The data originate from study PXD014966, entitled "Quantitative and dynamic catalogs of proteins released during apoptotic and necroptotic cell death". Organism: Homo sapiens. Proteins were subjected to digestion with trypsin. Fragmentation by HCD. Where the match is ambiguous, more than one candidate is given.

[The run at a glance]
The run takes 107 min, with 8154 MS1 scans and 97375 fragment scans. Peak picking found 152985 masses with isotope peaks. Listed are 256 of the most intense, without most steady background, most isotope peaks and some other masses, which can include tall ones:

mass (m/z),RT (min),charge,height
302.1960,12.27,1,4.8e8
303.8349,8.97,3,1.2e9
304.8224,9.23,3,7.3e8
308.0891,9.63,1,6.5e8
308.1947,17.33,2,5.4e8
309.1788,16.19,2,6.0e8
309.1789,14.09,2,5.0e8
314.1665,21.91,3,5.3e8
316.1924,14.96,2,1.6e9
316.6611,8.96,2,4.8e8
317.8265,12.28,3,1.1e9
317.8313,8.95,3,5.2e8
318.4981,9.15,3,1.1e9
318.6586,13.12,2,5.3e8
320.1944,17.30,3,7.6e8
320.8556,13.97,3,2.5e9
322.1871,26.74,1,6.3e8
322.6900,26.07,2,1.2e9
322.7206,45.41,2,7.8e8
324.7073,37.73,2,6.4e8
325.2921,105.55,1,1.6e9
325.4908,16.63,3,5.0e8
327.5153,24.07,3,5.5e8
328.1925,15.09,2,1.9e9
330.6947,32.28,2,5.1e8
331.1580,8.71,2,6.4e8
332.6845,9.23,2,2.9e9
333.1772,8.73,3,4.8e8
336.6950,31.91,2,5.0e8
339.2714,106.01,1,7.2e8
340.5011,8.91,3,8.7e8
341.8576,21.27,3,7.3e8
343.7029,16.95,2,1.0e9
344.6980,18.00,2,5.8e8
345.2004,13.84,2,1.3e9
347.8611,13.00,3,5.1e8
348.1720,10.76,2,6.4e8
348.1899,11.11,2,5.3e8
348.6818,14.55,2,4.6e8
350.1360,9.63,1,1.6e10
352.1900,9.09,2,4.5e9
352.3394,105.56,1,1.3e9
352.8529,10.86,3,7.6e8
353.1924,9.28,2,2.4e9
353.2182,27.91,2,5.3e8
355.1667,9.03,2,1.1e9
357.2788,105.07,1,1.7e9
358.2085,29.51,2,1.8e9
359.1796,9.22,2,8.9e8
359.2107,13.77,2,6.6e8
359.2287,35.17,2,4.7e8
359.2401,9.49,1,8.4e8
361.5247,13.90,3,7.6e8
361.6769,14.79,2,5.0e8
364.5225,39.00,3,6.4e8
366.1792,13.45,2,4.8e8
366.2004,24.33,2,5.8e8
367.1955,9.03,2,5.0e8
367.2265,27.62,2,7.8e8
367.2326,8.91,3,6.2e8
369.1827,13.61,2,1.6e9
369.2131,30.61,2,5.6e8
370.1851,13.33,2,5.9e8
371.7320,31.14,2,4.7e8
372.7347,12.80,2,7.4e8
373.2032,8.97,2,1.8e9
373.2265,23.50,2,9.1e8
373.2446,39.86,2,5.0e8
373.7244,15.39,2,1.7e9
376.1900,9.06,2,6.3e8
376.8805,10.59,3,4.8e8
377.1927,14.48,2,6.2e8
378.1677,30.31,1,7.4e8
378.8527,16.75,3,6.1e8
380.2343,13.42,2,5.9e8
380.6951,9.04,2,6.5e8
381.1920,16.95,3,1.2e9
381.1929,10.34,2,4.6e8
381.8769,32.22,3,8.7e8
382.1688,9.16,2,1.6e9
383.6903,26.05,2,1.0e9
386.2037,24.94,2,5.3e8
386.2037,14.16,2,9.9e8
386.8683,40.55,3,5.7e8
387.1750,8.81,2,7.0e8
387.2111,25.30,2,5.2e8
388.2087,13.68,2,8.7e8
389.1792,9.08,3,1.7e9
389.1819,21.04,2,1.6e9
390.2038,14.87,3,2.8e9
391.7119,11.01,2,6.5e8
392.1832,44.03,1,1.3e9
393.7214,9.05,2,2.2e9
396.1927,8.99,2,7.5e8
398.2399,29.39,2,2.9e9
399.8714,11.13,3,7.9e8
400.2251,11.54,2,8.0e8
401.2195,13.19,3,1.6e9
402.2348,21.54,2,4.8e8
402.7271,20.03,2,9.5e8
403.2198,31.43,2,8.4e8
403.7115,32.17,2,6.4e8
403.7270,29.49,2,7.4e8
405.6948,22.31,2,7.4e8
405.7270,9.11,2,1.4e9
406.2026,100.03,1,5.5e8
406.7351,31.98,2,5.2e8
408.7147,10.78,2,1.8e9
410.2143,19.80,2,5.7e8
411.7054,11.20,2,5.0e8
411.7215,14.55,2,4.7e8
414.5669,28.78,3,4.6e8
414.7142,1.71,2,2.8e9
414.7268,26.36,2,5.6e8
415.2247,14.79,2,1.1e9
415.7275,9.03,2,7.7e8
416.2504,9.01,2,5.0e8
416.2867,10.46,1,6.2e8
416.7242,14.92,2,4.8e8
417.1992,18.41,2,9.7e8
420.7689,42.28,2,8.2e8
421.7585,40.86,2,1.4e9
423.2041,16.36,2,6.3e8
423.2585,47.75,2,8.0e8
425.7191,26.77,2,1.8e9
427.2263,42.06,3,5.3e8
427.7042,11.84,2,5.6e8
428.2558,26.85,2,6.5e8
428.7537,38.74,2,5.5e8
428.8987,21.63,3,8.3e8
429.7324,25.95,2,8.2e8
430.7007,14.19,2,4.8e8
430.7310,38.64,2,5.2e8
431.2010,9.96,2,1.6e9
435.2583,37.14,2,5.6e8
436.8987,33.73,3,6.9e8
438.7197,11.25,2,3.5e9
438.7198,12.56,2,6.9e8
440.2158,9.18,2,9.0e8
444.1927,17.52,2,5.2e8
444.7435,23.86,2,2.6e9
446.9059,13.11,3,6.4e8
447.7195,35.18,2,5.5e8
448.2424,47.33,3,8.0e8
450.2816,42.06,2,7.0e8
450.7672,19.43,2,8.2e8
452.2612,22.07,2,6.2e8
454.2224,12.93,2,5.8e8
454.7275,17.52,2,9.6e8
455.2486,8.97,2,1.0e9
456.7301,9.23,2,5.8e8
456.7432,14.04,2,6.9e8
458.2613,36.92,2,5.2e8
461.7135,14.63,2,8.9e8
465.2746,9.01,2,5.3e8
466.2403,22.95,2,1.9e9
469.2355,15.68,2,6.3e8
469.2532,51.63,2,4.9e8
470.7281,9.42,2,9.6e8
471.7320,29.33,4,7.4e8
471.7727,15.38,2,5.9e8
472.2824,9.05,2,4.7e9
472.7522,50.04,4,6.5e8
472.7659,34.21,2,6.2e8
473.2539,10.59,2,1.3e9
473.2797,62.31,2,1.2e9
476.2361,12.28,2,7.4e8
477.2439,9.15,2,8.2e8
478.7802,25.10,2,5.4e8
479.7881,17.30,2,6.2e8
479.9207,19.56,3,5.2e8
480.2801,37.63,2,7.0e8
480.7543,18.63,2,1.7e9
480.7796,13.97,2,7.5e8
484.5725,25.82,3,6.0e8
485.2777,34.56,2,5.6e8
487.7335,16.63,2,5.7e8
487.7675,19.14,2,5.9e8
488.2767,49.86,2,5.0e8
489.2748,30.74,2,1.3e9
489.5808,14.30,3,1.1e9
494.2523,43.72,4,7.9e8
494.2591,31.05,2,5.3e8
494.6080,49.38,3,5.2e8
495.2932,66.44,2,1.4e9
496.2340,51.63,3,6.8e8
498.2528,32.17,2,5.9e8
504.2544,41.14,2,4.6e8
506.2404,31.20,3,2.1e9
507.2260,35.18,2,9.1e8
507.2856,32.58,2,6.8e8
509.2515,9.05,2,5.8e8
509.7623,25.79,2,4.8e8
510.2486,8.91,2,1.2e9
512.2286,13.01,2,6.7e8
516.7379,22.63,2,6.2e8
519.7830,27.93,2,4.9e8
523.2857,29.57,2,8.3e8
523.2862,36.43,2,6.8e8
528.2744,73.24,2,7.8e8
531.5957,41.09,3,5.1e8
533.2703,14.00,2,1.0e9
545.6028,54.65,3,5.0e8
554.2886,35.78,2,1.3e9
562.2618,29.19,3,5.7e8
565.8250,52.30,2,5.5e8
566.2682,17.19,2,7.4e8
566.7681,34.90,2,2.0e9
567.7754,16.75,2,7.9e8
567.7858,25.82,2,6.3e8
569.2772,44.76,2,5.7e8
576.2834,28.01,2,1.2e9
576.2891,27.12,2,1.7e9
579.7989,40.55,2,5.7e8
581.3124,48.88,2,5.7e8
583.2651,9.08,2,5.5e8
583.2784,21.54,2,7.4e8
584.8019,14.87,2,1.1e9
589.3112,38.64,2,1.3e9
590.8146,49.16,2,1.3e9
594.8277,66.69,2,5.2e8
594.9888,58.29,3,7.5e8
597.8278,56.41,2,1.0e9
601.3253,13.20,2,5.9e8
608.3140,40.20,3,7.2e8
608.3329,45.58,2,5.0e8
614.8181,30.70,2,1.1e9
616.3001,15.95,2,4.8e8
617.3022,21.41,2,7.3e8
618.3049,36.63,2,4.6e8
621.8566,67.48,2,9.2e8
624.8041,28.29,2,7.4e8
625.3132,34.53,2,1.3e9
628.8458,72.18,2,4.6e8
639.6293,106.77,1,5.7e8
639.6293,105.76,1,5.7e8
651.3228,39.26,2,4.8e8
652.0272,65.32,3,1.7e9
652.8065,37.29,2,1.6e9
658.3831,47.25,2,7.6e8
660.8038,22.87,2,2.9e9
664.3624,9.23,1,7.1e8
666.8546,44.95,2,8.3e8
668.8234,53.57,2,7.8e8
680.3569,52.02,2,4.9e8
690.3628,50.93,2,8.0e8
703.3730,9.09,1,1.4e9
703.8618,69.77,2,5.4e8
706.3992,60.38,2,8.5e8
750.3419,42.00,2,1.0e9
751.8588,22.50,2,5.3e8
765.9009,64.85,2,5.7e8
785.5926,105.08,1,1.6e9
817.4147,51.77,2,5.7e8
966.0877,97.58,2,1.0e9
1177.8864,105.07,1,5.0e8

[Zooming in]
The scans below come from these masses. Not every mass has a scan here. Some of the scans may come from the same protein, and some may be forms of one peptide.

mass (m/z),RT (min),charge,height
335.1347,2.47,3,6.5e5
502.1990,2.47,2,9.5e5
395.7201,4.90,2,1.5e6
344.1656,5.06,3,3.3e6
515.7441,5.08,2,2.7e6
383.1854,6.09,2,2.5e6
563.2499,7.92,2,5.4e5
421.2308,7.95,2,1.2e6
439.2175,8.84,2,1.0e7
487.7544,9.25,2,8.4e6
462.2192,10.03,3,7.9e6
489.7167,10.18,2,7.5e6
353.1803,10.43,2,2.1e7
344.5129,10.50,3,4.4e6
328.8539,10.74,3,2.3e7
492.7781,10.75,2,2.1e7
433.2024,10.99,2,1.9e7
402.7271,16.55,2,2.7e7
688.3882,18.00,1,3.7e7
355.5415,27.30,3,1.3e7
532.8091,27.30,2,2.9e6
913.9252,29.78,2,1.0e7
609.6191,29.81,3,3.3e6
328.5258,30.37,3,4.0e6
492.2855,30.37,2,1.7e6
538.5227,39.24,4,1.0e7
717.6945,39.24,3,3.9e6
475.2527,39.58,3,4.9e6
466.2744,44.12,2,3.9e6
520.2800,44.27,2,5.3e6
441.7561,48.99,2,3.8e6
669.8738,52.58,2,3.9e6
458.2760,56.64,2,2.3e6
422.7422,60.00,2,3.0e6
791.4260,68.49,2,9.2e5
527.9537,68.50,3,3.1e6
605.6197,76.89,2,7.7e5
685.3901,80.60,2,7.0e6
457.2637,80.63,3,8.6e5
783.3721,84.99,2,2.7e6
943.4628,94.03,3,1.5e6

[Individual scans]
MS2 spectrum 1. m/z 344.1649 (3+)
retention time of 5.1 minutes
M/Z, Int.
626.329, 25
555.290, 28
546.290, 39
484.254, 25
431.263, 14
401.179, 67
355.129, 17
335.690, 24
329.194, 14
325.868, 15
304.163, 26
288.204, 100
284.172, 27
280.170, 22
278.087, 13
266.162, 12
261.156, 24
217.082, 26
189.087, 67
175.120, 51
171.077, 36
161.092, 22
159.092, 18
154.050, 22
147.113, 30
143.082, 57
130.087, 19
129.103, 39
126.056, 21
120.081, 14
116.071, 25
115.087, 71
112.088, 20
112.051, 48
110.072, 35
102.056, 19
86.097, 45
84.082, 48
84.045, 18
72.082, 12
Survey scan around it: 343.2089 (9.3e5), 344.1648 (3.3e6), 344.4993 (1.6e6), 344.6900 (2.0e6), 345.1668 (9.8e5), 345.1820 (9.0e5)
Best hit: SESTAAAEHK - very strong
Protein: Phosphoenolpyruvate carboxykinase [GTP], mitochondrial (PCK2, Q16822)
Interpreted peaks: 84.045 = imm E-H2O, 84.082 = imm K-NH3, 102.056 = imm E, 110.072 = imm H, 129.103 = y1-H2O+, 130.087 = y1-NH3+, 147.113 = y1+, 189.087 = a2+, 217.082 = b2+, 266.162 = y2-H2O+, 284.172 = y2+, 484.254 = y4+, 555.290 = y5+, 626.329 = y6+

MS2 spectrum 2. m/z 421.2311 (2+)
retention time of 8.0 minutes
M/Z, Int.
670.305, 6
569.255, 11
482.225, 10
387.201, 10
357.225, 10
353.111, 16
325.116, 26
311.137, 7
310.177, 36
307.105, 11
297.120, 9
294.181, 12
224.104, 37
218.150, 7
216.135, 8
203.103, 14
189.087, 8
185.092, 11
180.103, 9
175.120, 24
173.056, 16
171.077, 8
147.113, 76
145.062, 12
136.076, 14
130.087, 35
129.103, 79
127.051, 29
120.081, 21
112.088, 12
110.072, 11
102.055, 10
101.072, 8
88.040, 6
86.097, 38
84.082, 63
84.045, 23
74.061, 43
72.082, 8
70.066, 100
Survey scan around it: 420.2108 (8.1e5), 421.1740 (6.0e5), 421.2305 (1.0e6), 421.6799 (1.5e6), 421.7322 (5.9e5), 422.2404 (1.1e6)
Best hit: TERPPNK - strong
Protein: Tyrosine-protein kinase BAZ1B (BAZ1B, Q9UIG0)
Interpreted peaks: 70.066 = imm P, 74.061 = a1+, 84.045 = imm E-H2O, 84.082 = imm K-NH3, 102.055 = imm E, 112.088 = imm R-NH3, 129.103 = y1-H2O+, 130.087 = y1-NH3+, 147.113 = y1+, 203.103 = a2+, 387.201 = b3+

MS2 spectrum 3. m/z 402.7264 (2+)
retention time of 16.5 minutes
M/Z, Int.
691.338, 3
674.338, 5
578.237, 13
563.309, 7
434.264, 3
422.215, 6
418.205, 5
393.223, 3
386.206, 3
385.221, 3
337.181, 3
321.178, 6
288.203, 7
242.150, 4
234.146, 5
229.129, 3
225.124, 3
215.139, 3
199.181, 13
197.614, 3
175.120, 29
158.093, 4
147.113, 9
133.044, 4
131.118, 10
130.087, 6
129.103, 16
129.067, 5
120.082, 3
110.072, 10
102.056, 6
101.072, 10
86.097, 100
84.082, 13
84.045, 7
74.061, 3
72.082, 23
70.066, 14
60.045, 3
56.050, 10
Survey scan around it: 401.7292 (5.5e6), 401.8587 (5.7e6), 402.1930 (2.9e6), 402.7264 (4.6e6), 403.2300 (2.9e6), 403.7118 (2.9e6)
Best hit: LQELSSK - strong
Interpreted peaks: 60.045 = imm S, 84.045 = imm E-H2O, 84.082 = imm K-NH3, 86.097 = imm L/I, 101.072 = imm Q, 102.056 = imm E, 129.103 = y1-H2O+, 130.087 = y1-NH3+, 147.113 = y1+, 225.124 = b2-NH3+, 234.146 = y2+, 242.150 = b2+, 321.178 = y3+, 337.181 = y6-H2O++, 434.264 = y4+, 563.309 = y5+, 674.338 = y6-NH3+

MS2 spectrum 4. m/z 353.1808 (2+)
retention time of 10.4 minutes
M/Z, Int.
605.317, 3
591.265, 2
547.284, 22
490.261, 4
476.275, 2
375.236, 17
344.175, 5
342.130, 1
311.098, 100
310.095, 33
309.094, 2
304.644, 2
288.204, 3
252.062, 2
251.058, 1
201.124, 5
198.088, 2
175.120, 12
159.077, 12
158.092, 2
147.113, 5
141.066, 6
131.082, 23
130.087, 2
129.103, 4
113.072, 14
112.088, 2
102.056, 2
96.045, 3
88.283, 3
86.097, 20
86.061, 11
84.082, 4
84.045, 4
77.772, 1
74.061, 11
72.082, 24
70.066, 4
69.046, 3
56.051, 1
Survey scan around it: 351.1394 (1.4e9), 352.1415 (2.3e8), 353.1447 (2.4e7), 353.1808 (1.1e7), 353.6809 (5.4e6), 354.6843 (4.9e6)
Best hit: GTGDSLR - very strong
Protein: Serine/arginine-rich splicing factor 11 (SRSF11, Q05519)
Interpreted peaks: 74.061 = imm T, 86.097 = imm L/I, 112.088 = imm R-NH3, 131.082 = a2+, 141.066 = b2-H2O+, 158.092 = y1-NH3+, 159.077 = b2+, 175.120 = y1+, 198.088 = b3-H2O+, 288.204 = y2+, 344.175 = parent-H2O++, 375.236 = y3+, 490.261 = y4+, 547.284 = y5+

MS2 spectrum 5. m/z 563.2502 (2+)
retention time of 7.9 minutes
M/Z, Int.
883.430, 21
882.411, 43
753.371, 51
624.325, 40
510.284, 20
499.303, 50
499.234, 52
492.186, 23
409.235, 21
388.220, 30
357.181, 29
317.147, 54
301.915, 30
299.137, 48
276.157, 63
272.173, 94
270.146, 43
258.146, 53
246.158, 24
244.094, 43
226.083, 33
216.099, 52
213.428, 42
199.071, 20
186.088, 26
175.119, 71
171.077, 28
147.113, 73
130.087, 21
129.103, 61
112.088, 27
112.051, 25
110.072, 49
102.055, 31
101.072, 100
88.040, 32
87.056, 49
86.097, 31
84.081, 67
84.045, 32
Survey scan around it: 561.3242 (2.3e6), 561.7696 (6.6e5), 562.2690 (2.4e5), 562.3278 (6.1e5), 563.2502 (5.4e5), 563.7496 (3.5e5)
Best hit: NEEENTHPR - very strong
Protein: Tyrosine-protein kinase Fes/Fps (FES, P07332)
Interpreted peaks: 84.045 = imm E-H2O, 87.056 = a1+, 102.055 = imm E, 110.072 = imm H, 112.088 = imm R-NH3, 175.119 = y1+, 216.099 = a2+, 226.083 = b2-H2O+, 244.094 = b2+, 272.173 = y2+, 409.235 = y3+, 510.284 = y4+, 624.325 = y5+, 753.371 = y6+, 882.411 = y7+

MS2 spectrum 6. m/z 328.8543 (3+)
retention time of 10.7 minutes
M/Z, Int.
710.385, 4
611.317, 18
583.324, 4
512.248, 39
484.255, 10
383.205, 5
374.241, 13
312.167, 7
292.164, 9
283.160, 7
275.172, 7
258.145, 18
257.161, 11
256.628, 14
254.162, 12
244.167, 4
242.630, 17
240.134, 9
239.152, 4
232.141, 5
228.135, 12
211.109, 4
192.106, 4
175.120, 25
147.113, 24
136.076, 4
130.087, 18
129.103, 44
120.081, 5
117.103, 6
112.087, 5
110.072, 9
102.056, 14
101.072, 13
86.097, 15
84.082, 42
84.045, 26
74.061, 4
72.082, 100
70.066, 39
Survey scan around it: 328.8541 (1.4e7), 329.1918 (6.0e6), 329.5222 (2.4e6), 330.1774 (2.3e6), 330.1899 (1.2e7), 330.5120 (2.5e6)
Best hit: PREEVVQK - very strong
Protein: Eukaryotic translation initiation factor 4H (EIF4H, Q15056)
Interpreted peaks: 70.066 = imm P, 72.082 = imm V, 74.061 = y1++, 84.045 = imm E-H2O, 84.082 = imm K-NH3, 101.072 = imm Q, 102.056 = imm E, 112.087 = imm R-NH3, 129.103 = y1-H2O+, 130.087 = y1-NH3+, 147.113 = y1+, 192.106 = b3++, 228.135 = internal VQ, 254.162 = b2+, 256.628 = b4++, 257.161 = y2-H2O+, 258.145 = y2-NH3+, 275.172 = y2+, 374.241 = y3+, 383.205 = b3+, 484.255 = a4+, 512.248 = b4+, 583.324 = a5+, 611.317 = b5+, 710.385 = b6+

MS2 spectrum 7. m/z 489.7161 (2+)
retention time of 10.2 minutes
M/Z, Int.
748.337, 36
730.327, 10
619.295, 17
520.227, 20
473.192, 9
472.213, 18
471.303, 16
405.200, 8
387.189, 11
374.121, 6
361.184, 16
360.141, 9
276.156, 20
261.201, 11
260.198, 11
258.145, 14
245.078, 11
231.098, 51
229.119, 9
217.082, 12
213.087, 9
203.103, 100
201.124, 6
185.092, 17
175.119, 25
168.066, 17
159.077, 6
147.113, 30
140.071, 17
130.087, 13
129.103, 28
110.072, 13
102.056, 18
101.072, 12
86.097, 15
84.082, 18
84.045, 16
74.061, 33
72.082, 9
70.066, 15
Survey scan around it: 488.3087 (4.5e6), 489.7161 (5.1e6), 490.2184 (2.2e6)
Best hit: TEEVDEEK - very strong
Protein: Tyrosine-protein kinase BAZ1B (BAZ1B, Q9UIG0)
Interpreted peaks: 72.082 = imm V, 74.061 = a1+, 84.045 = imm E-H2O, 84.082 = imm K-NH3, 102.056 = imm E, 129.103 = y1-H2O+, 130.087 = y1-NH3+, 147.113 = y1+, 201.124 = internal EV-CO, 203.103 = a2+, 213.087 = b2-H2O+, 217.082 = internal DE-CO, 229.119 = internal EV, 231.098 = b2+, 245.078 = internal DE, 258.145 = y2-H2O+, 276.156 = y2+, 360.141 = b3+, 374.121 = internal DEE, 387.189 = y3-H2O+, 405.200 = y3+, 473.192 = internal EEVD, 520.227 = y4+, 619.295 = y5+, 730.327 = y6-H2O+, 748.337 = y6+

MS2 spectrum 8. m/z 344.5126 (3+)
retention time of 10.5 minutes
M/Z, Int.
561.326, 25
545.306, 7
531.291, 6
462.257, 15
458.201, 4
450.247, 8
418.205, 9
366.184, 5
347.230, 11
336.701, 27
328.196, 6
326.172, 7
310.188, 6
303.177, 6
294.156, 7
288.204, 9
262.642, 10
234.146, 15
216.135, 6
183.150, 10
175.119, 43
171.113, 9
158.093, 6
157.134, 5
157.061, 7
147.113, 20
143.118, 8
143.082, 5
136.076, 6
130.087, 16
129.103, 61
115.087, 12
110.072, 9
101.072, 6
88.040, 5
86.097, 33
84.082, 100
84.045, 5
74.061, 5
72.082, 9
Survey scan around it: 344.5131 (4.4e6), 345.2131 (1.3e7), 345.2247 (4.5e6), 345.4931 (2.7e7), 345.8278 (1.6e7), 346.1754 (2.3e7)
Best hit: GSRSLPDSGR - weak
Protein: Disks large-associated protein 3 (DLGAP3, O95886), if the peptide is right
Interpreted peaks: 86.097 = imm L/I, 88.040 = imm D, 158.093 = y1-NH3+, 175.119 = y1+, 366.184 = y7++

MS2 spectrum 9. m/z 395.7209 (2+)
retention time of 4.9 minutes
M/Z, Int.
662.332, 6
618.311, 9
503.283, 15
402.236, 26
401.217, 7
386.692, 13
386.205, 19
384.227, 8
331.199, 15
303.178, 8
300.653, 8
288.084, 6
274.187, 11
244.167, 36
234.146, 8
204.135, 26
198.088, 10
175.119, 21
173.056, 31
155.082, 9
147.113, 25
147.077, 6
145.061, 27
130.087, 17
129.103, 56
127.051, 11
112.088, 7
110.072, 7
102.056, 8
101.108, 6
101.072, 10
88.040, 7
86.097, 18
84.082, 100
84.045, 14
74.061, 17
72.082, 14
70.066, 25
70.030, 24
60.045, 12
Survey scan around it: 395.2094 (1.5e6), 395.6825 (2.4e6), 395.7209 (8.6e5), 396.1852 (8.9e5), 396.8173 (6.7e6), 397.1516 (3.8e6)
Best hit: KLETDGK - moderate
Protein: Protein SPT2 homolog (SPTY2D1, Q68D10), if the peptide is right
Interpreted peaks: 74.061 = imm T, 84.045 = imm E-H2O, 84.082 = imm K-NH3, 86.097 = imm L/I, 88.040 = imm D, 101.108 = a1+, 102.056 = imm E, 129.103 = y1-H2O+, 130.087 = y1-NH3+, 147.113 = y1+, 204.135 = y2+, 662.332 = y6+

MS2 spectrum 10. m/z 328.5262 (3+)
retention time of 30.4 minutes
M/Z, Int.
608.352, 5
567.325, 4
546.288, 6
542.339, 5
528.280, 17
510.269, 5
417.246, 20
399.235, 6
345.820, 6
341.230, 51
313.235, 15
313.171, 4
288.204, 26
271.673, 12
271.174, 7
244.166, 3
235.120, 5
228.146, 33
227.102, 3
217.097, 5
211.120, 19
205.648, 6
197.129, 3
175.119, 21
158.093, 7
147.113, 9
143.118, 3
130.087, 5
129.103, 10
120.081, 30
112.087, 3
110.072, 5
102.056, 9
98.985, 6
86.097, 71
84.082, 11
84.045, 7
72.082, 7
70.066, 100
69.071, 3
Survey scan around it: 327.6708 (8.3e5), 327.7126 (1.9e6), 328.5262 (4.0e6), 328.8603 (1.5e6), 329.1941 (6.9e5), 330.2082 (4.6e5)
Best hit: ARLPEELR - very strong
Protein: Tyrosine-protein kinase BAZ1B (BAZ1B, Q9UIG0)
Interpreted peaks: 70.066 = imm P, 84.045 = imm E-H2O, 86.097 = imm L/I, 102.056 = imm E, 112.087 = imm R-NH3, 158.093 = y1-NH3+, 175.119 = y1+, 211.120 = b2-NH3+, 227.102 = internal PE, 228.146 = b2+, 271.174 = y2-NH3+, 288.204 = y2+, 313.171 = y5-H2O++, 313.235 = a3+, 341.230 = b3+, 399.235 = y3-H2O+, 417.246 = y3+, 528.280 = y4-H2O+, 546.288 = y4+, 567.325 = b5+

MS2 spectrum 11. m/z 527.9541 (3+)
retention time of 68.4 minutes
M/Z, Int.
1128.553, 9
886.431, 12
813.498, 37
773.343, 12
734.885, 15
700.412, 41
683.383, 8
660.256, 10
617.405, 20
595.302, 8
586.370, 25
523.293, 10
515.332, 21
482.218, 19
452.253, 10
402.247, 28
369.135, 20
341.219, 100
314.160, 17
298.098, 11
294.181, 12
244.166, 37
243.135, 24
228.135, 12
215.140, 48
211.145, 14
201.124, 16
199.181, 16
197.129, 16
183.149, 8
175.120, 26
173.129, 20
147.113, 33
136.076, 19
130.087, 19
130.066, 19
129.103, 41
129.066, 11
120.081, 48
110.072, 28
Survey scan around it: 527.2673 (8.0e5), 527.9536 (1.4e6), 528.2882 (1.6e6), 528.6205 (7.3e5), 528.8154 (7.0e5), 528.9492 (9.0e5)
Best hit: LSC[Carbamidomethyl]FHQLLLEPPK - very strong
Protein: Serine/threonine-protein phosphatase 6 regulatory subunit 1 (PPP6R1, Q9UPN7)
Interpreted peaks: 110.072 = imm H, 120.081 = imm F, 129.103 = y1-H2O+, 130.087 = y1-NH3+, 147.113 = y1+, 173.129 = a2+, 201.124 = b2+, 244.166 = y2+, 341.219 = y3+, 452.253 = y4-H2O+, 734.885 = y12++, 773.343 = b6+, 886.431 = b7+
Likely co-fragmented peptide: EILNAILNR, 2+, precursor 528.31. Ions: 175.120 = y1+, 243.135 = b2+, 402.247 = y3+, 515.332 = y4+, 586.370 = y5+, 700.412 = y6+, 813.498 = y7+

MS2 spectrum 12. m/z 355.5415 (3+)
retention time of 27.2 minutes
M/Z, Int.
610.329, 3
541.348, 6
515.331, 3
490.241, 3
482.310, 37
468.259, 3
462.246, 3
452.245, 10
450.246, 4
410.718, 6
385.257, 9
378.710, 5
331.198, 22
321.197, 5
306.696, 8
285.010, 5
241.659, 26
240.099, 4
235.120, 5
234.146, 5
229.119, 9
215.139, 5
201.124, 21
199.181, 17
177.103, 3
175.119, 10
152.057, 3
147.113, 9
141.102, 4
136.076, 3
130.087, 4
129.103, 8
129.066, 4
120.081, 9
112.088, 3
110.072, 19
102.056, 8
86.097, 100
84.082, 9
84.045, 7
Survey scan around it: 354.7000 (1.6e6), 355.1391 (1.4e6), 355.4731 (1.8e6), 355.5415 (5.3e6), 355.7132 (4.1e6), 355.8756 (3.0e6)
Best hit: LIEQIHPSK - very strong
Protein: Serine/threonine-protein phosphatase 6 regulatory subunit 1 (PPP6R1, Q9UPN7)
Interpreted peaks: 84.045 = imm E-H2O, 84.082 = imm K-NH3, 86.097 = imm L/I, 102.056 = imm E, 110.072 = imm H, 129.103 = y1-H2O+, 130.087 = y1-NH3+, 147.113 = y1+, 199.181 = a2+, 234.146 = y2+, 235.120 = internal HP, 331.198 = y3+, 410.718 = y7-H2O++, 450.246 = y4-H2O+, 468.259 = y4+

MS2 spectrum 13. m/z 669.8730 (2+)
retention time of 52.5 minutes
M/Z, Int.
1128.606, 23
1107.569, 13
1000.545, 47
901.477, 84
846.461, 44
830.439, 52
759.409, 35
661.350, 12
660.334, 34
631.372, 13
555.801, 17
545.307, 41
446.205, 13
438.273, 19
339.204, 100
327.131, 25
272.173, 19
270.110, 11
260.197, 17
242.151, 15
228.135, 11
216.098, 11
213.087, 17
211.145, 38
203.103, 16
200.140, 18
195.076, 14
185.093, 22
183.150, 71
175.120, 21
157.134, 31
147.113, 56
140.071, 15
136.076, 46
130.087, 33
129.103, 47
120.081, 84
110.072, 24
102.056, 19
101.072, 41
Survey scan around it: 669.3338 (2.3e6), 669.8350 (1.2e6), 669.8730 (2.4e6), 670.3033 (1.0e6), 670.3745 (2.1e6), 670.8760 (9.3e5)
Best hit: PLQVAAVDSSVPR - very strong
Protein: Myeloid differentiation primary response protein MyD88 (MYD88, Q99836)
Interpreted peaks: 101.072 = imm Q, 175.120 = y1+, 183.150 = a2+, 200.140 = internal QV-CO, 211.145 = b2+, 228.135 = internal QV, 242.151 = internal LQ, 272.173 = y2+, 339.204 = b3+, 438.273 = b4+, 545.307 = y5+, 555.801 = y11-H2O++, 660.334 = y6+, 759.409 = y7+, 830.439 = y8+, 901.477 = y9+, 1000.545 = y10+, 1128.606 = y11+

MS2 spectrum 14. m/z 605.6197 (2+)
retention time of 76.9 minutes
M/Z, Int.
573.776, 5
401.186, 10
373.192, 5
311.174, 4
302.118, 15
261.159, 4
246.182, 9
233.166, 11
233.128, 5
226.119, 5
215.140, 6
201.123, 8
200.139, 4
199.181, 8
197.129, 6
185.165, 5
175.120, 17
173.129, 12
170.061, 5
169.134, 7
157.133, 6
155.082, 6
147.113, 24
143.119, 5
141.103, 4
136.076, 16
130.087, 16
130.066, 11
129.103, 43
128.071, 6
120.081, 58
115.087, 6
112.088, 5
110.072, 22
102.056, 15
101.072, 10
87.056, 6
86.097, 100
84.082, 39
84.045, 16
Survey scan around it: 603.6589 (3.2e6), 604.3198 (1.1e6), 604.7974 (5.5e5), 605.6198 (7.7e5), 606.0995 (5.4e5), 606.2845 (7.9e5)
Best hit: unknown

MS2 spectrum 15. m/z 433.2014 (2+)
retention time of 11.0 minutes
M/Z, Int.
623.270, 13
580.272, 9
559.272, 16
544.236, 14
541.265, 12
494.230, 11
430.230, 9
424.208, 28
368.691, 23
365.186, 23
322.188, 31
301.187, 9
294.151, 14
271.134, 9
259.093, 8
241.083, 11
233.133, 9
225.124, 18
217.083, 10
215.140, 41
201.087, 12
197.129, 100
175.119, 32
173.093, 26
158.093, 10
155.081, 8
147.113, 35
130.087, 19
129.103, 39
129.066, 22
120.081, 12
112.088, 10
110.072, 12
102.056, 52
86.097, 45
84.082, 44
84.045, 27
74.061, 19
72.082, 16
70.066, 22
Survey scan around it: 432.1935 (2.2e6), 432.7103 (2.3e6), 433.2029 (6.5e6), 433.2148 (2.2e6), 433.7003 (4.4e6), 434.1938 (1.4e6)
Best hit: EIEEAM[Oxidation]K - very strong
Protein: Serine/arginine-rich splicing factor 11 (SRSF11, Q05519)
Interpreted peaks: 84.045 = imm E-H2O, 84.082 = imm K-NH3, 86.097 = imm L/I, 102.056 = a1+, 129.103 = y1-H2O+, 130.087 = y1-NH3+, 147.113 = y1+, 215.140 = a2+, 225.124 = b2-H2O+, 294.151 = y2+, 301.187 = y3-CH4SO+, 365.186 = y3+, 430.230 = y4-CH4SO+, 494.230 = y4+, 559.272 = y5-CH4SO+, 623.270 = y5+

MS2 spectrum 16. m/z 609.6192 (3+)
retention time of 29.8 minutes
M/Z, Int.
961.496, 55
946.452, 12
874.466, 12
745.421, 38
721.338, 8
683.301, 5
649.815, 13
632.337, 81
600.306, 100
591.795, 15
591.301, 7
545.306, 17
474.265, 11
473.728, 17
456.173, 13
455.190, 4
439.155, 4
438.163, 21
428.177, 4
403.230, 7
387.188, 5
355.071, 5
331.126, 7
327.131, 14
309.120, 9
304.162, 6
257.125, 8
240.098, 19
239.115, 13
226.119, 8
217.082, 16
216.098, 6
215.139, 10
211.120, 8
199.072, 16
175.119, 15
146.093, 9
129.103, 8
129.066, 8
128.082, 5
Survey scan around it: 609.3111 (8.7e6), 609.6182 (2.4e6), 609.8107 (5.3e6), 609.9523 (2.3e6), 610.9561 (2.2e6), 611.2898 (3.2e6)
Best hit: SQDPTPPSAPQEATEGSK - strong
Protein: Serine/threonine-protein phosphatase 6 regulatory subunit 1 (PPP6R1, Q9UPN7)
Interpreted peaks: 129.103 = y1-H2O+, 199.072 = b2-NH3+, 216.098 = b2+, 331.126 = b3+, 428.177 = b4+, 473.728 = y9++, 649.815 = y13++, 721.338 = y7+, 946.452 = y9+
Likely co-fragmented peptide: QQSEISAAVER, 2+, precursor 609.31. Ions: 175.119 = y1+, 257.125 = b2+, 304.162 = y2+, 403.230 = y3+, 474.265 = y4+, 545.306 = y5+, 632.337 = y6+, 745.421 = y7+, 874.466 = y8+, 961.496 = y9+

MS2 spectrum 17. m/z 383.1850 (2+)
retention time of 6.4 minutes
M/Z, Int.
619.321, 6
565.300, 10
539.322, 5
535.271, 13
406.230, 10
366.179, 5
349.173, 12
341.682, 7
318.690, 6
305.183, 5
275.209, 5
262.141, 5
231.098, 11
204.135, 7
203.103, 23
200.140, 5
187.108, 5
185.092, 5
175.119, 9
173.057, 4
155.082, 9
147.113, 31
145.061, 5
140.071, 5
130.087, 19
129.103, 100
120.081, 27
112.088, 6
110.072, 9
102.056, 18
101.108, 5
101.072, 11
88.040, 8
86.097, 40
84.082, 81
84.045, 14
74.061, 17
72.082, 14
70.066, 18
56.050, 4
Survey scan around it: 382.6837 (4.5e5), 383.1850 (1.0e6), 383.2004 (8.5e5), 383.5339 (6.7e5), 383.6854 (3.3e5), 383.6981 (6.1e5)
Best hit: TESVSDK - very strong
Protein: Ataxin-2-like protein (ATXN2L, Q8WWM7)
Interpreted peaks: 72.082 = imm V, 74.061 = a1+, 84.045 = imm E-H2O, 84.082 = imm K-NH3, 88.040 = imm D, 101.108 = imm K, 102.056 = imm E, 129.103 = y1-H2O+, 130.087 = y1-NH3+, 147.113 = y1+, 203.103 = a2+, 231.098 = b2+, 262.141 = y2+, 349.173 = y3+, 535.271 = y5+

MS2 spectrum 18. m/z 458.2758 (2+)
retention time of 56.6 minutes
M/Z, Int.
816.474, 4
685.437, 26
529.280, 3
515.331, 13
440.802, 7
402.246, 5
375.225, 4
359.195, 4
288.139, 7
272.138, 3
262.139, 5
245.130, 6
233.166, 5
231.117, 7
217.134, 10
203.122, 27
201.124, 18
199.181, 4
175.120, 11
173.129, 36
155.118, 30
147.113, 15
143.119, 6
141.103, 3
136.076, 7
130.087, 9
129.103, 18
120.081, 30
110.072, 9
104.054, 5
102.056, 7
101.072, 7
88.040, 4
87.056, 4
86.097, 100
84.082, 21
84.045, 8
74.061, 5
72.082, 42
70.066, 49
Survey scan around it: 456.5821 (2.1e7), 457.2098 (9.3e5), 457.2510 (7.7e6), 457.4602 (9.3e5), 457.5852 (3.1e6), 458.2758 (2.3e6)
Best hit: VMGILINR - very strong
Protein: Serine/threonine-protein phosphatase 6 regulatory subunit 1 (PPP6R1, Q9UPN7)
Interpreted peaks: 72.082 = imm V, 86.097 = imm L/I, 87.056 = imm N, 104.054 = imm M, 175.120 = y1+, 203.122 = a2+, 231.117 = b2+, 272.138 = y2-NH3+, 288.139 = b3+, 402.246 = y3+, 515.331 = y4+, 685.437 = y6+, 816.474 = y7+

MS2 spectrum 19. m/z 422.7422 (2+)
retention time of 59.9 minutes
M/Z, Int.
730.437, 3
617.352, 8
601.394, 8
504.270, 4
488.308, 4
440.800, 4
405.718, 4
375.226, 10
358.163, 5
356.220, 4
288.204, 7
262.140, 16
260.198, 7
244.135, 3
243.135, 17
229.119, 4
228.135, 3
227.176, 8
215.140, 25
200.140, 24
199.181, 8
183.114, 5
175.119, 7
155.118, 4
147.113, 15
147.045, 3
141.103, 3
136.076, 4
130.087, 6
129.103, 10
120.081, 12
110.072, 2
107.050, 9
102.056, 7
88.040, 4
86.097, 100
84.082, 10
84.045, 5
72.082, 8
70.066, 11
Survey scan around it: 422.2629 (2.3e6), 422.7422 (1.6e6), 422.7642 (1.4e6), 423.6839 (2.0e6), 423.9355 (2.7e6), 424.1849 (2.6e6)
Best hit: NILDELK - moderate; or NILEEVK - very weak
More than one peptide fits the precursor and some of the fragments.
Protein: ASNSD1 upstream open reading frame protein (ASDURF, L0R819) (or a close relative), if the peptide is right
Interpreted peaks (top candidate): 84.045 = imm E-H2O, 84.082 = imm K-NH3, 86.097 = imm L/I, 88.040 = imm D, 102.056 = imm E, 129.103 = y1-H2O+, 130.087 = y1-NH3+, 147.113 = y1+, 199.181 = internal IL-CO, 200.140 = a2+, 215.140 = internal EL-CO, 227.176 = internal IL, 228.135 = b2+, 229.119 = internal LD, 243.135 = internal EL, 260.198 = y2+, 358.163 = internal LDE, 504.270 = y4+, 617.352 = y5+, 730.437 = y6+

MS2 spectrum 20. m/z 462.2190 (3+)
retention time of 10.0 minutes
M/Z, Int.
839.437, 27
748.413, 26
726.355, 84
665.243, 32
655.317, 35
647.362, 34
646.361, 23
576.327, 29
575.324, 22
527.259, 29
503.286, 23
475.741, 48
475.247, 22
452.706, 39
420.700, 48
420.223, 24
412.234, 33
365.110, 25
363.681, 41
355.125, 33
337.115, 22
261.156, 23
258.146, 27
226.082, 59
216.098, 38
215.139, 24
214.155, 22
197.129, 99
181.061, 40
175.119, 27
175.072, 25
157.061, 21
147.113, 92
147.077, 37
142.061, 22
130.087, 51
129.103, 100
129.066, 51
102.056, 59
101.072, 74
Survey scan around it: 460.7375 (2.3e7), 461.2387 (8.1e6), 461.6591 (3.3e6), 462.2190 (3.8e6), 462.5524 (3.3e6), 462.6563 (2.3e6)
Best hit: ENSSQIAQDHQK - very strong
Protein: Tyrosine-protein kinase BAZ1B (BAZ1B, Q9UIG0)
Interpreted peaks: 101.072 = imm Q, 102.056 = a1+, 129.103 = y1-H2O+, 130.087 = y1-NH3+, 147.077 = internal SS-CO, 147.113 = y1+, 157.061 = internal SS-H2O, 175.072 = internal SS, 216.098 = a2+, 226.082 = b2-H2O+, 258.146 = y2-NH3+, 363.681 = y6++, 412.234 = y3+, 420.223 = y7++, 475.247 = y8-H2O++, 475.741 = y8-NH3++, 527.259 = y4+, 655.317 = y5+, 726.355 = y6+, 839.437 = y7+

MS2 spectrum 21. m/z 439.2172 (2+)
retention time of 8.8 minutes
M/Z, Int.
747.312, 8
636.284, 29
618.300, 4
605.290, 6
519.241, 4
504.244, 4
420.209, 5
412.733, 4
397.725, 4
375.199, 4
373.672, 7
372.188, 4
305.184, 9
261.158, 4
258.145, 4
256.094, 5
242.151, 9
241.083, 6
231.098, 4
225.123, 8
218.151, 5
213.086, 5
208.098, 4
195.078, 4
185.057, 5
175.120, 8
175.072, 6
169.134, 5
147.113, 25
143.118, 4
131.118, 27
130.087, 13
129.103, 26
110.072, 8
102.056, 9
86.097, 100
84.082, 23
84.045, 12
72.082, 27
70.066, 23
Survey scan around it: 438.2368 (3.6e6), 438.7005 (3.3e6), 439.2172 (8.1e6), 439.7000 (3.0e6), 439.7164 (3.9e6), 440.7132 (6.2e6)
Best hit: LQSEDSAK - very strong
Protein: Tyrosine-protein kinase BAZ1B (BAZ1B, Q9UIG0)
Interpreted peaks: 84.045 = imm E-H2O, 84.082 = imm K-NH3, 86.097 = imm L/I, 102.056 = imm E, 129.103 = y1-H2O+, 130.087 = y1-NH3+, 147.113 = y1+, 218.151 = y2+, 225.123 = b2-NH3+, 242.151 = b2+, 305.184 = y3+, 373.672 = y7-H2O++, 420.209 = y4+, 636.284 = y6+, 747.312 = y7-NH3+

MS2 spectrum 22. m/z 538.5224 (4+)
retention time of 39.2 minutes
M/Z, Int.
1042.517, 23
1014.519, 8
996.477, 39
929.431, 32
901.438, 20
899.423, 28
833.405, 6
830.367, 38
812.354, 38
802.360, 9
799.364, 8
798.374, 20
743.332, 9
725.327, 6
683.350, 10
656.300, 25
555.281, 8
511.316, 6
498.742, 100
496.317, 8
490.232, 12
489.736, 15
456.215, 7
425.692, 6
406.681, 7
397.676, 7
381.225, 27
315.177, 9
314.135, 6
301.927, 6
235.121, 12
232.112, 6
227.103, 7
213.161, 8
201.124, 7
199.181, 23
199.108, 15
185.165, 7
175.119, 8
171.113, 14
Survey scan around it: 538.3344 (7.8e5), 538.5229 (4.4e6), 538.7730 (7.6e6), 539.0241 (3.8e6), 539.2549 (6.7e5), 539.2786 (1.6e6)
Best hit: GTRPEDSSVLIPTDNSTPHK - very strong
Protein: ASNSD1 upstream open reading frame protein (ASDURF, L0R819) (or a close relative)
Interpreted peaks: 171.113 = internal PT-CO, 185.165 = internal VL-CO, 199.108 = internal PT, 213.161 = internal VL, 227.103 = internal PE, 235.121 = internal PH, 314.135 = internal PTD, 315.177 = b3+, 381.225 = y3+, 406.681 = b8-H2O++, 456.215 = b9-H2O++, 489.736 = y9-H2O++, 490.232 = y9-NH3++, 498.742 = y9++, 555.281 = y10++, 656.300 = b6+, 683.350 = y6+, 725.327 = b7-H2O+, 743.332 = b7+, 798.374 = y7+, 812.354 = b8-H2O+, 830.367 = b8+, 899.423 = y8+, 901.438 = a9+, 929.431 = b9+, 996.477 = y9+, 1014.519 = a10+, 1042.517 = b10+

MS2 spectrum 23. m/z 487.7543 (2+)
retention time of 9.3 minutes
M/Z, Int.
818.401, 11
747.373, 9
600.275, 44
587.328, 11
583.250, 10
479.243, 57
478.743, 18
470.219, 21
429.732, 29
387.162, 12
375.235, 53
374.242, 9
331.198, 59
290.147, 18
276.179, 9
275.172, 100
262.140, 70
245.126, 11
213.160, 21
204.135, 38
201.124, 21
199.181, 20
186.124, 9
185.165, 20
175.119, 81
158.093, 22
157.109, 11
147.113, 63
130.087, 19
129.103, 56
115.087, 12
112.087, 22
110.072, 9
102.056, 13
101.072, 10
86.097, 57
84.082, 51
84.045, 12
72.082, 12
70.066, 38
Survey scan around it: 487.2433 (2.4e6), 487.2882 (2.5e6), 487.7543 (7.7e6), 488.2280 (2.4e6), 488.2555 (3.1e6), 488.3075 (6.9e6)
Best hit: RAQEDISR - very strong
Protein: E3 ubiquitin-protein ligase BRE1A (RNF20, Q5VTR2) (or a close relative)
Interpreted peaks: 84.045 = imm E-H2O, 86.097 = imm L/I, 101.072 = imm Q, 102.056 = imm E, 112.087 = imm R-NH3, 157.109 = y1-H2O+, 158.093 = y1-NH3+, 175.119 = y1+, 245.126 = y2-NH3+, 375.235 = y3+, 479.243 = parent-NH3++, 583.250 = b5-NH3+, 600.275 = b5+, 818.401 = y7+

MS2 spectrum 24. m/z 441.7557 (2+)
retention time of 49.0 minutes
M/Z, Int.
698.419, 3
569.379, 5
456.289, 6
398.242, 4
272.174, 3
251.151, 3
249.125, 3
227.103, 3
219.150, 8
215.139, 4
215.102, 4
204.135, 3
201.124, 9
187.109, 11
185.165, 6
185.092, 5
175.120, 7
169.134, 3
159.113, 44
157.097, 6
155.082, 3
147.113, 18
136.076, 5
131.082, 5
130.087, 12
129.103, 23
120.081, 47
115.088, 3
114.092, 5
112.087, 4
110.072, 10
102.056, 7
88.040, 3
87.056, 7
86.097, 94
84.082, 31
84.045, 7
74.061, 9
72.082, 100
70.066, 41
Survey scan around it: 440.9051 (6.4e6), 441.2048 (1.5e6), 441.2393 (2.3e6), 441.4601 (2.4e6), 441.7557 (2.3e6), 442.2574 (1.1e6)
Best hit: SPELALPR - very strong
Protein: Proteasome subunit beta type-8 (PSMB8, P28062)
Interpreted peaks: 70.066 = imm P, 84.045 = imm E-H2O, 86.097 = imm L/I, 102.056 = imm E, 112.087 = imm R-NH3, 157.097 = a2+, 175.120 = y1+, 185.092 = b2+, 272.174 = y2+, 398.242 = y7++, 456.289 = y4+, 569.379 = y5+, 698.419 = y6+

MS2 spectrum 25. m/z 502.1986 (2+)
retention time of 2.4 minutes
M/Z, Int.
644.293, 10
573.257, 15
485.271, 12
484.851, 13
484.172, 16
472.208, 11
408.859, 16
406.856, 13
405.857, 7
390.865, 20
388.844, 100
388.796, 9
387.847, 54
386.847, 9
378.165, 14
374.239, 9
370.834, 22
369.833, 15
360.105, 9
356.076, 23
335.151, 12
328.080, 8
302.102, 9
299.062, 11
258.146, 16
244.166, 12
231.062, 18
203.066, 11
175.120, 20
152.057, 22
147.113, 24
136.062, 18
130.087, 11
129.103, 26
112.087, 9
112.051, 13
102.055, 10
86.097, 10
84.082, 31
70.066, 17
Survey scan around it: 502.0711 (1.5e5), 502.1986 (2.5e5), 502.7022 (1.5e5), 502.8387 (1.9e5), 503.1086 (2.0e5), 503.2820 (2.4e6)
Best hit: DDEATHC[Carbamidomethyl]R - very strong
Protein: RUN and FYVE domain-containing protein 1 (RUFY1, Q96T51)
Interpreted peaks: 102.055 = imm E, 112.087 = imm R-NH3, 175.120 = y1+, 203.066 = a2+, 231.062 = b2+, 335.151 = y2+, 360.105 = b3+, 378.165 = y6-H2O++, 472.208 = y3+, 573.257 = y4+, 644.293 = y5+

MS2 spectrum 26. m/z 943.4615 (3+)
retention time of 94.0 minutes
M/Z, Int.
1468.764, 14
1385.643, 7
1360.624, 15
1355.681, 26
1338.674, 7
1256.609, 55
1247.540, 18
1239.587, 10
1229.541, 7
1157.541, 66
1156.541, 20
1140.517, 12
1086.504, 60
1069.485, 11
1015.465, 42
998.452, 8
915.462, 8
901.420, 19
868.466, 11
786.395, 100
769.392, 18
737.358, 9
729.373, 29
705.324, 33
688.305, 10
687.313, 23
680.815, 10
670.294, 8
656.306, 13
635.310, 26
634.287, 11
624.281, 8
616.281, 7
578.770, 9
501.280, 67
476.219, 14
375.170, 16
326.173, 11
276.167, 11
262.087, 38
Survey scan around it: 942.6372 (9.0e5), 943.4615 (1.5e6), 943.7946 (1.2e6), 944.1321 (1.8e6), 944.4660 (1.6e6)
Best hit: NM[Oxidation]ITGTAPLDGC[Carbamidomethyl]ILVVAANDGPMPQTR - very strong
Protein: Elongation factor Tu, mitochondrial (TUFM, P49411)
Interpreted peaks: 262.087 = b2+, 276.167 = y2+, 326.173 = internal PLD, 375.170 = b3+, 476.219 = b4+, 501.280 = y4+, 616.281 = b6-H2O+, 634.287 = b6+, 656.306 = internal PLDGC[Carbamidomethyl]I, 687.313 = b7-H2O+, 688.305 = b7-NH3+, 705.324 = b7+, 729.373 = y6+, 786.395 = y7+, 901.420 = y8+, 915.462 = b9+, 1015.465 = y9+, 1086.504 = y10+, 1140.517 = y11-NH3+, 1157.541 = y11+, 1229.541 = b12-H2O+, 1239.587 = y12-NH3+, 1247.540 = b12+, 1256.609 = y12+, 1355.681 = y13+, 1360.624 = b13+, 1468.764 = y14+

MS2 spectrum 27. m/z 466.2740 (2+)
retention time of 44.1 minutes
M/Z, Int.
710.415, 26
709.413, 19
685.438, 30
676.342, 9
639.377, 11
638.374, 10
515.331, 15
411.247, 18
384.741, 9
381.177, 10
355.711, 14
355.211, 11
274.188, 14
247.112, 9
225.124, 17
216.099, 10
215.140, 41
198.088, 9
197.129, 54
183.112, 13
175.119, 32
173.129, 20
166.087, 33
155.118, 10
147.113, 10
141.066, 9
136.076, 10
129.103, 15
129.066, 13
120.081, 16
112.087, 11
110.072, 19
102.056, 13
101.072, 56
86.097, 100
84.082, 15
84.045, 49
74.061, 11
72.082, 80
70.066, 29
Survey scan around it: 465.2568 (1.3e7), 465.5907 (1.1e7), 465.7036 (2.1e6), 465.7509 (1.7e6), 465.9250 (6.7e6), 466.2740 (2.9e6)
Against scan 18, the neutral mass is about 16.00 Da heavier. The peaks in common include scan 18's y1+, y4+ and y6+. Shifted by that mass: that scan's b2+ to 247.112.
Best hit: VM[Oxidation]GILINR - strong
Protein: Serine/threonine-protein phosphatase 6 regulatory subunit 1 (PPP6R1, Q9UPN7)
Interpreted peaks: 72.082 = imm V, 86.097 = imm L/I, 112.087 = imm R-NH3, 175.119 = y1+, 183.112 = b2-CH4SO+, 247.112 = b2+, 515.331 = y4+, 685.438 = y6+

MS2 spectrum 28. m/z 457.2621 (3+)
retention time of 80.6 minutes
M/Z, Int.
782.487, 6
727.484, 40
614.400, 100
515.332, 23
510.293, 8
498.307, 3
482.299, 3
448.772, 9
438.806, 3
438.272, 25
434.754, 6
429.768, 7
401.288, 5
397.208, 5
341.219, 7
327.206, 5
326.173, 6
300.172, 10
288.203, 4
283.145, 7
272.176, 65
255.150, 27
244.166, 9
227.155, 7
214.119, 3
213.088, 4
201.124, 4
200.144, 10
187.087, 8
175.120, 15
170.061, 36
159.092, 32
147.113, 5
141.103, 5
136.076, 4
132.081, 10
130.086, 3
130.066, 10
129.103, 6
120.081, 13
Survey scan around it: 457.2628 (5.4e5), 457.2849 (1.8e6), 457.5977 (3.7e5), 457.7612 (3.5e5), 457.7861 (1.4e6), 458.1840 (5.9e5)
Best hit: APLDIPIPDPPPK - strong
Protein: Proteasome activator complex subunit 2 (PSME2, Q9UL46)
Interpreted peaks: 129.103 = y1-H2O+, 130.086 = y1-NH3+, 141.103 = a2+, 147.113 = y1+, 244.166 = y2+, 341.219 = y3+, 397.208 = b4+, 438.272 = y4+, 482.299 = a5+, 510.293 = b5+
Likely co-fragmented peptide: WIVNLIR, 2+, precursor 457.29. Ions: 175.120 = y1+, 288.203 = y2+, 300.172 = b2+, 401.288 = y3+, 515.332 = y4+, 614.400 = y5+, 727.484 = y6+

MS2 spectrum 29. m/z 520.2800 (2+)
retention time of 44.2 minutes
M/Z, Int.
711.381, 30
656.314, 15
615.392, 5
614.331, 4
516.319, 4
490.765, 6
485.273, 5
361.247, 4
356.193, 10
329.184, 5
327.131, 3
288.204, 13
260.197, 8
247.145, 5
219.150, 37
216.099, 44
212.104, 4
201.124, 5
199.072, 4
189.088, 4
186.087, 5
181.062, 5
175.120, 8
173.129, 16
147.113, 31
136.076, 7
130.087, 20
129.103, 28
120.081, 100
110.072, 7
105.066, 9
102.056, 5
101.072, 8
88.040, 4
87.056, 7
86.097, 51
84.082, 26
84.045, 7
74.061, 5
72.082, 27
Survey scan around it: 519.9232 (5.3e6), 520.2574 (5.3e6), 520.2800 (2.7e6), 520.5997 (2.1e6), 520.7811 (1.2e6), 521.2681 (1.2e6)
Best hit: SQLPGPGDLR - very strong
Protein: RUN and FYVE domain-containing protein 1 (RUFY1, Q96T51)
Interpreted peaks: 84.045 = imm Q-NH3, 86.097 = imm L/I, 88.040 = imm D, 101.072 = imm Q, 175.120 = y1+, 199.072 = b2-NH3+, 212.104 = internal GPG, 216.099 = b2+, 288.204 = y2+, 327.131 = internal GPGD, 329.184 = b3+, 356.193 = y7++, 614.331 = y6+, 711.381 = y7+

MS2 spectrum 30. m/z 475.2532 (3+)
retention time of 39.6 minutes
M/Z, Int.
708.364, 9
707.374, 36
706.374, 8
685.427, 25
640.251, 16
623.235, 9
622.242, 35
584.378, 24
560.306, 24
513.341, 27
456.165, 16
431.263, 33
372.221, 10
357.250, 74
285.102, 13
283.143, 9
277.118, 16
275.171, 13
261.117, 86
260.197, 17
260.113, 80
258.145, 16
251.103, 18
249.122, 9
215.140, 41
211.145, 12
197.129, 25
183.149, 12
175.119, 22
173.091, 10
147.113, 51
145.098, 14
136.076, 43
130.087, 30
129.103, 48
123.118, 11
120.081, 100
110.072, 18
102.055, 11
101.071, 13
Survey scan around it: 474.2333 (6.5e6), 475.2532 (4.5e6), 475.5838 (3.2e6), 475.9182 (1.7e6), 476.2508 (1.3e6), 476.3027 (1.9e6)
Best hit: M[Oxidation]HGGGPSVTAGVPLK - strong
Protein: Monofunctional C1-tetrahydrofolate synthase, mitochondrial (MTHFD1L, Q6UB35)
Interpreted peaks: 110.072 = imm H, 129.103 = y1-H2O+, 130.087 = y1-NH3+, 147.113 = y1+, 260.197 = y2+, 285.102 = b2+, 357.250 = y3+, 456.165 = b5+, 513.341 = y5+, 584.378 = y6+, 622.242 = b7-H2O+, 640.251 = b7+, 685.427 = y7+

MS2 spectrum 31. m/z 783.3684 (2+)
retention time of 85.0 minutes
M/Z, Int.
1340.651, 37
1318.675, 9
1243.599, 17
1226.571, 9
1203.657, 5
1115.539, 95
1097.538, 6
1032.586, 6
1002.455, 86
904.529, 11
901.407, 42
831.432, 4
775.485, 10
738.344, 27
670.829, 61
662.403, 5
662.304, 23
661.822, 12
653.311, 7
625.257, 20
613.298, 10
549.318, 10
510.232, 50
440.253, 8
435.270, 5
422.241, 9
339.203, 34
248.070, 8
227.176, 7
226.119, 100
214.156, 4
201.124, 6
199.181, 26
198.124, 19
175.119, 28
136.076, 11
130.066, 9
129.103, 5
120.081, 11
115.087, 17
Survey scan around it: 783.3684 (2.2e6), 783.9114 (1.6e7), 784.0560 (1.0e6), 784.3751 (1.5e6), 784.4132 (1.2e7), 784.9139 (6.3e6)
Best hit: SC[Carbamidomethyl]DGNQELLNFLR - strong
Protein: Tyrosine-protein kinase BAZ1B (BAZ1B, Q9UIG0)
Interpreted peaks: 120.081 = imm F, 175.119 = y1+, 248.070 = b2+, 435.270 = y3+, 549.318 = y4+, 662.403 = y5+, 775.485 = y6+, 904.529 = y7+, 1032.586 = y8+, 1203.657 = y10+, 1318.675 = y11+

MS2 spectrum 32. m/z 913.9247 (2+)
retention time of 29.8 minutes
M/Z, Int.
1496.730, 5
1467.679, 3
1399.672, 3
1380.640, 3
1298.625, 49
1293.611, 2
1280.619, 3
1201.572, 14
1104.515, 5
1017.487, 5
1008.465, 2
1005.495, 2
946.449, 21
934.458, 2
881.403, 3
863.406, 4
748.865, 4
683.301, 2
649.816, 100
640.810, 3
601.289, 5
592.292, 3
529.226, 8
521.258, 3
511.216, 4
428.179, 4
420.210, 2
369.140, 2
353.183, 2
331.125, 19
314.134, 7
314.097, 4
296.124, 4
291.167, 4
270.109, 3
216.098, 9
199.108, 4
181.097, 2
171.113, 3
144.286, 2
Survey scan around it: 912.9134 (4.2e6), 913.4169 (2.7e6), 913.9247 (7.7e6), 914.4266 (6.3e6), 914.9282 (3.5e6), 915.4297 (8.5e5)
Same neutral mass as scan 16, at another charge and at about the same time. The peaks in common include that scan's b2+, b3+, b4+, y9+ and y13++.
Best hit: SQDPTPPSAPQEATEGSK - very strong
Protein: Serine/threonine-protein phosphatase 6 regulatory subunit 1 (PPP6R1, Q9UPN7)
Interpreted peaks: 171.113 = internal PT-CO, 181.097 = internal PT-H2O, 199.108 = internal PT, 216.098 = b2+, 291.167 = y3+, 296.124 = internal DPT-H2O, 314.097 = b3-NH3+, 314.134 = internal DPT, 331.125 = b3+, 353.183 = internal PPSA, 420.210 = y4+, 428.179 = b4+, 511.216 = b5-H2O+, 521.258 = y5+, 529.226 = b5+, 592.292 = y6+, 601.289 = y12++, 640.810 = y13-H2O++, 649.816 = y13++, 748.865 = y15++, 881.403 = b9+, 946.449 = y9+, 1017.487 = y10+, 1104.515 = y11+, 1201.572 = y12+, 1280.619 = y13-H2O+, 1298.625 = y13+, 1399.672 = y14+, 1496.730 = y15+

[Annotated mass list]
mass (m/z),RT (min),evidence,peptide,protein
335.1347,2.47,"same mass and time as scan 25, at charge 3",DDEATHC[Carbamidomethyl]R,RUFY1
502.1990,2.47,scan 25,DDEATHC[Carbamidomethyl]R,RUFY1
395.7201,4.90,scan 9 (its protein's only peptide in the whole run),KLETDGK (uncertain),"SPTY2D1, if the peptide is right (rests on one peptide)"
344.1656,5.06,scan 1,SESTAAAEHK,PCK2
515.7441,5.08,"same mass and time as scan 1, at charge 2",SESTAAAEHK,PCK2
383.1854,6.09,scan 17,TESVSDK,ATXN2L
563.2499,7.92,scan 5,NEEENTHPR,FES
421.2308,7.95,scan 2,TERPPNK,BAZ1B
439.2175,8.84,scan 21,LQSEDSAK,BAZ1B
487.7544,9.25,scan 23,RAQEDISR,RNF20 (or a close relative)
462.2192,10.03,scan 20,ENSSQIAQDHQK,BAZ1B
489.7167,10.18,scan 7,TEEVDEEK,BAZ1B
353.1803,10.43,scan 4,GTGDSLR,SRSF11
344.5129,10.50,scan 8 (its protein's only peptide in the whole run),GSRSLPDSGR (uncertain),"DLGAP3, if the peptide is right (rests on one peptide)"
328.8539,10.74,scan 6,PREEVVQK,EIF4H
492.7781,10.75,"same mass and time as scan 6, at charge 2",PREEVVQK,EIF4H
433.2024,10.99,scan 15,EIEEAM[Oxidation]K,SRSF11
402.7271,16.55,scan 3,LQELSSK,-
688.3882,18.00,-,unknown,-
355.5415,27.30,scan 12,LIEQIHPSK,PPP6R1
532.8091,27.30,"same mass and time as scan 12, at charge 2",LIEQIHPSK,PPP6R1
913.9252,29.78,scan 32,SQDPTPPSAPQEATEGSK,PPP6R1
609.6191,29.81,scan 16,SQDPTPPSAPQEATEGSK,PPP6R1
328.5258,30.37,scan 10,ARLPEELR,BAZ1B
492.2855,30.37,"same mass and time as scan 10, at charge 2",ARLPEELR,BAZ1B
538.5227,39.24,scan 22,GTRPEDSSVLIPTDNSTPHK,ASDURF (or a close relative)
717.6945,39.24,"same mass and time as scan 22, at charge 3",GTRPEDSSVLIPTDNSTPHK,ASDURF (or a close relative)
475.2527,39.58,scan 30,M[Oxidation]HGGGPSVTAGVPLK,MTHFD1L
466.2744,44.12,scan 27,VM[Oxidation]GILINR,PPP6R1
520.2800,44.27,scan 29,SQLPGPGDLR,RUFY1
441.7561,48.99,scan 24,SPELALPR,PSMB8
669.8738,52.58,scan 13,PLQVAAVDSSVPR,MYD88
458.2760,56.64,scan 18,VMGILINR,PPP6R1
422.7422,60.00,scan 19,NILDELK (uncertain),"ASDURF (or a close relative), if the peptide is right"
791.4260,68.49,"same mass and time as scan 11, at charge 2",LSC[Carbamidomethyl]FHQLLLEPPK,PPP6R1
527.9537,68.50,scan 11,LSC[Carbamidomethyl]FHQLLLEPPK,PPP6R1
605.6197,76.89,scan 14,unknown,-
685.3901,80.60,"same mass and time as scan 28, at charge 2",APLDIPIPDPPPK,PSME2
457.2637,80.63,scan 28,APLDIPIPDPPPK,PSME2
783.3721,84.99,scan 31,SC[Carbamidomethyl]DGNQELLNFLR,BAZ1B
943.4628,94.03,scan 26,NM[Oxidation]ITGTAPLDGC[Carbamidomethyl]ILVVAANDGPMPQTR,TUFM

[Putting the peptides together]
- Scans 2, 7, 10, 20, 21 and 31: 6 peptides of Tyrosine-protein kinase BAZ1B (BAZ1B, Q9UIG0). These scans cover residues 164-175, 244-250, 512-519, 1044-1056 and 1122-1137 of its 1483 residues.
- Scans 4 and 15: 2 peptides of Serine/arginine-rich splicing factor 11 (SRSF11, Q05519). These scans cover residues 218-224 and 460-466 of its 484 residues.
- Scans 11, 12, 16, 18, 27 and 32: 4 peptides of Serine/threonine-protein phosphatase 6 regulatory subunit 1 (PPP6R1, Q9UPN7). These scans cover residues 127-134, 195-203, 324-336 and 770-787 of its 881 residues.
- Scans 25 and 29: 2 peptides of RUN and FYVE domain-containing protein 1 (RUFY1, Q96T51). These scans cover residues 42-51 and 642-649 of its 708 residues.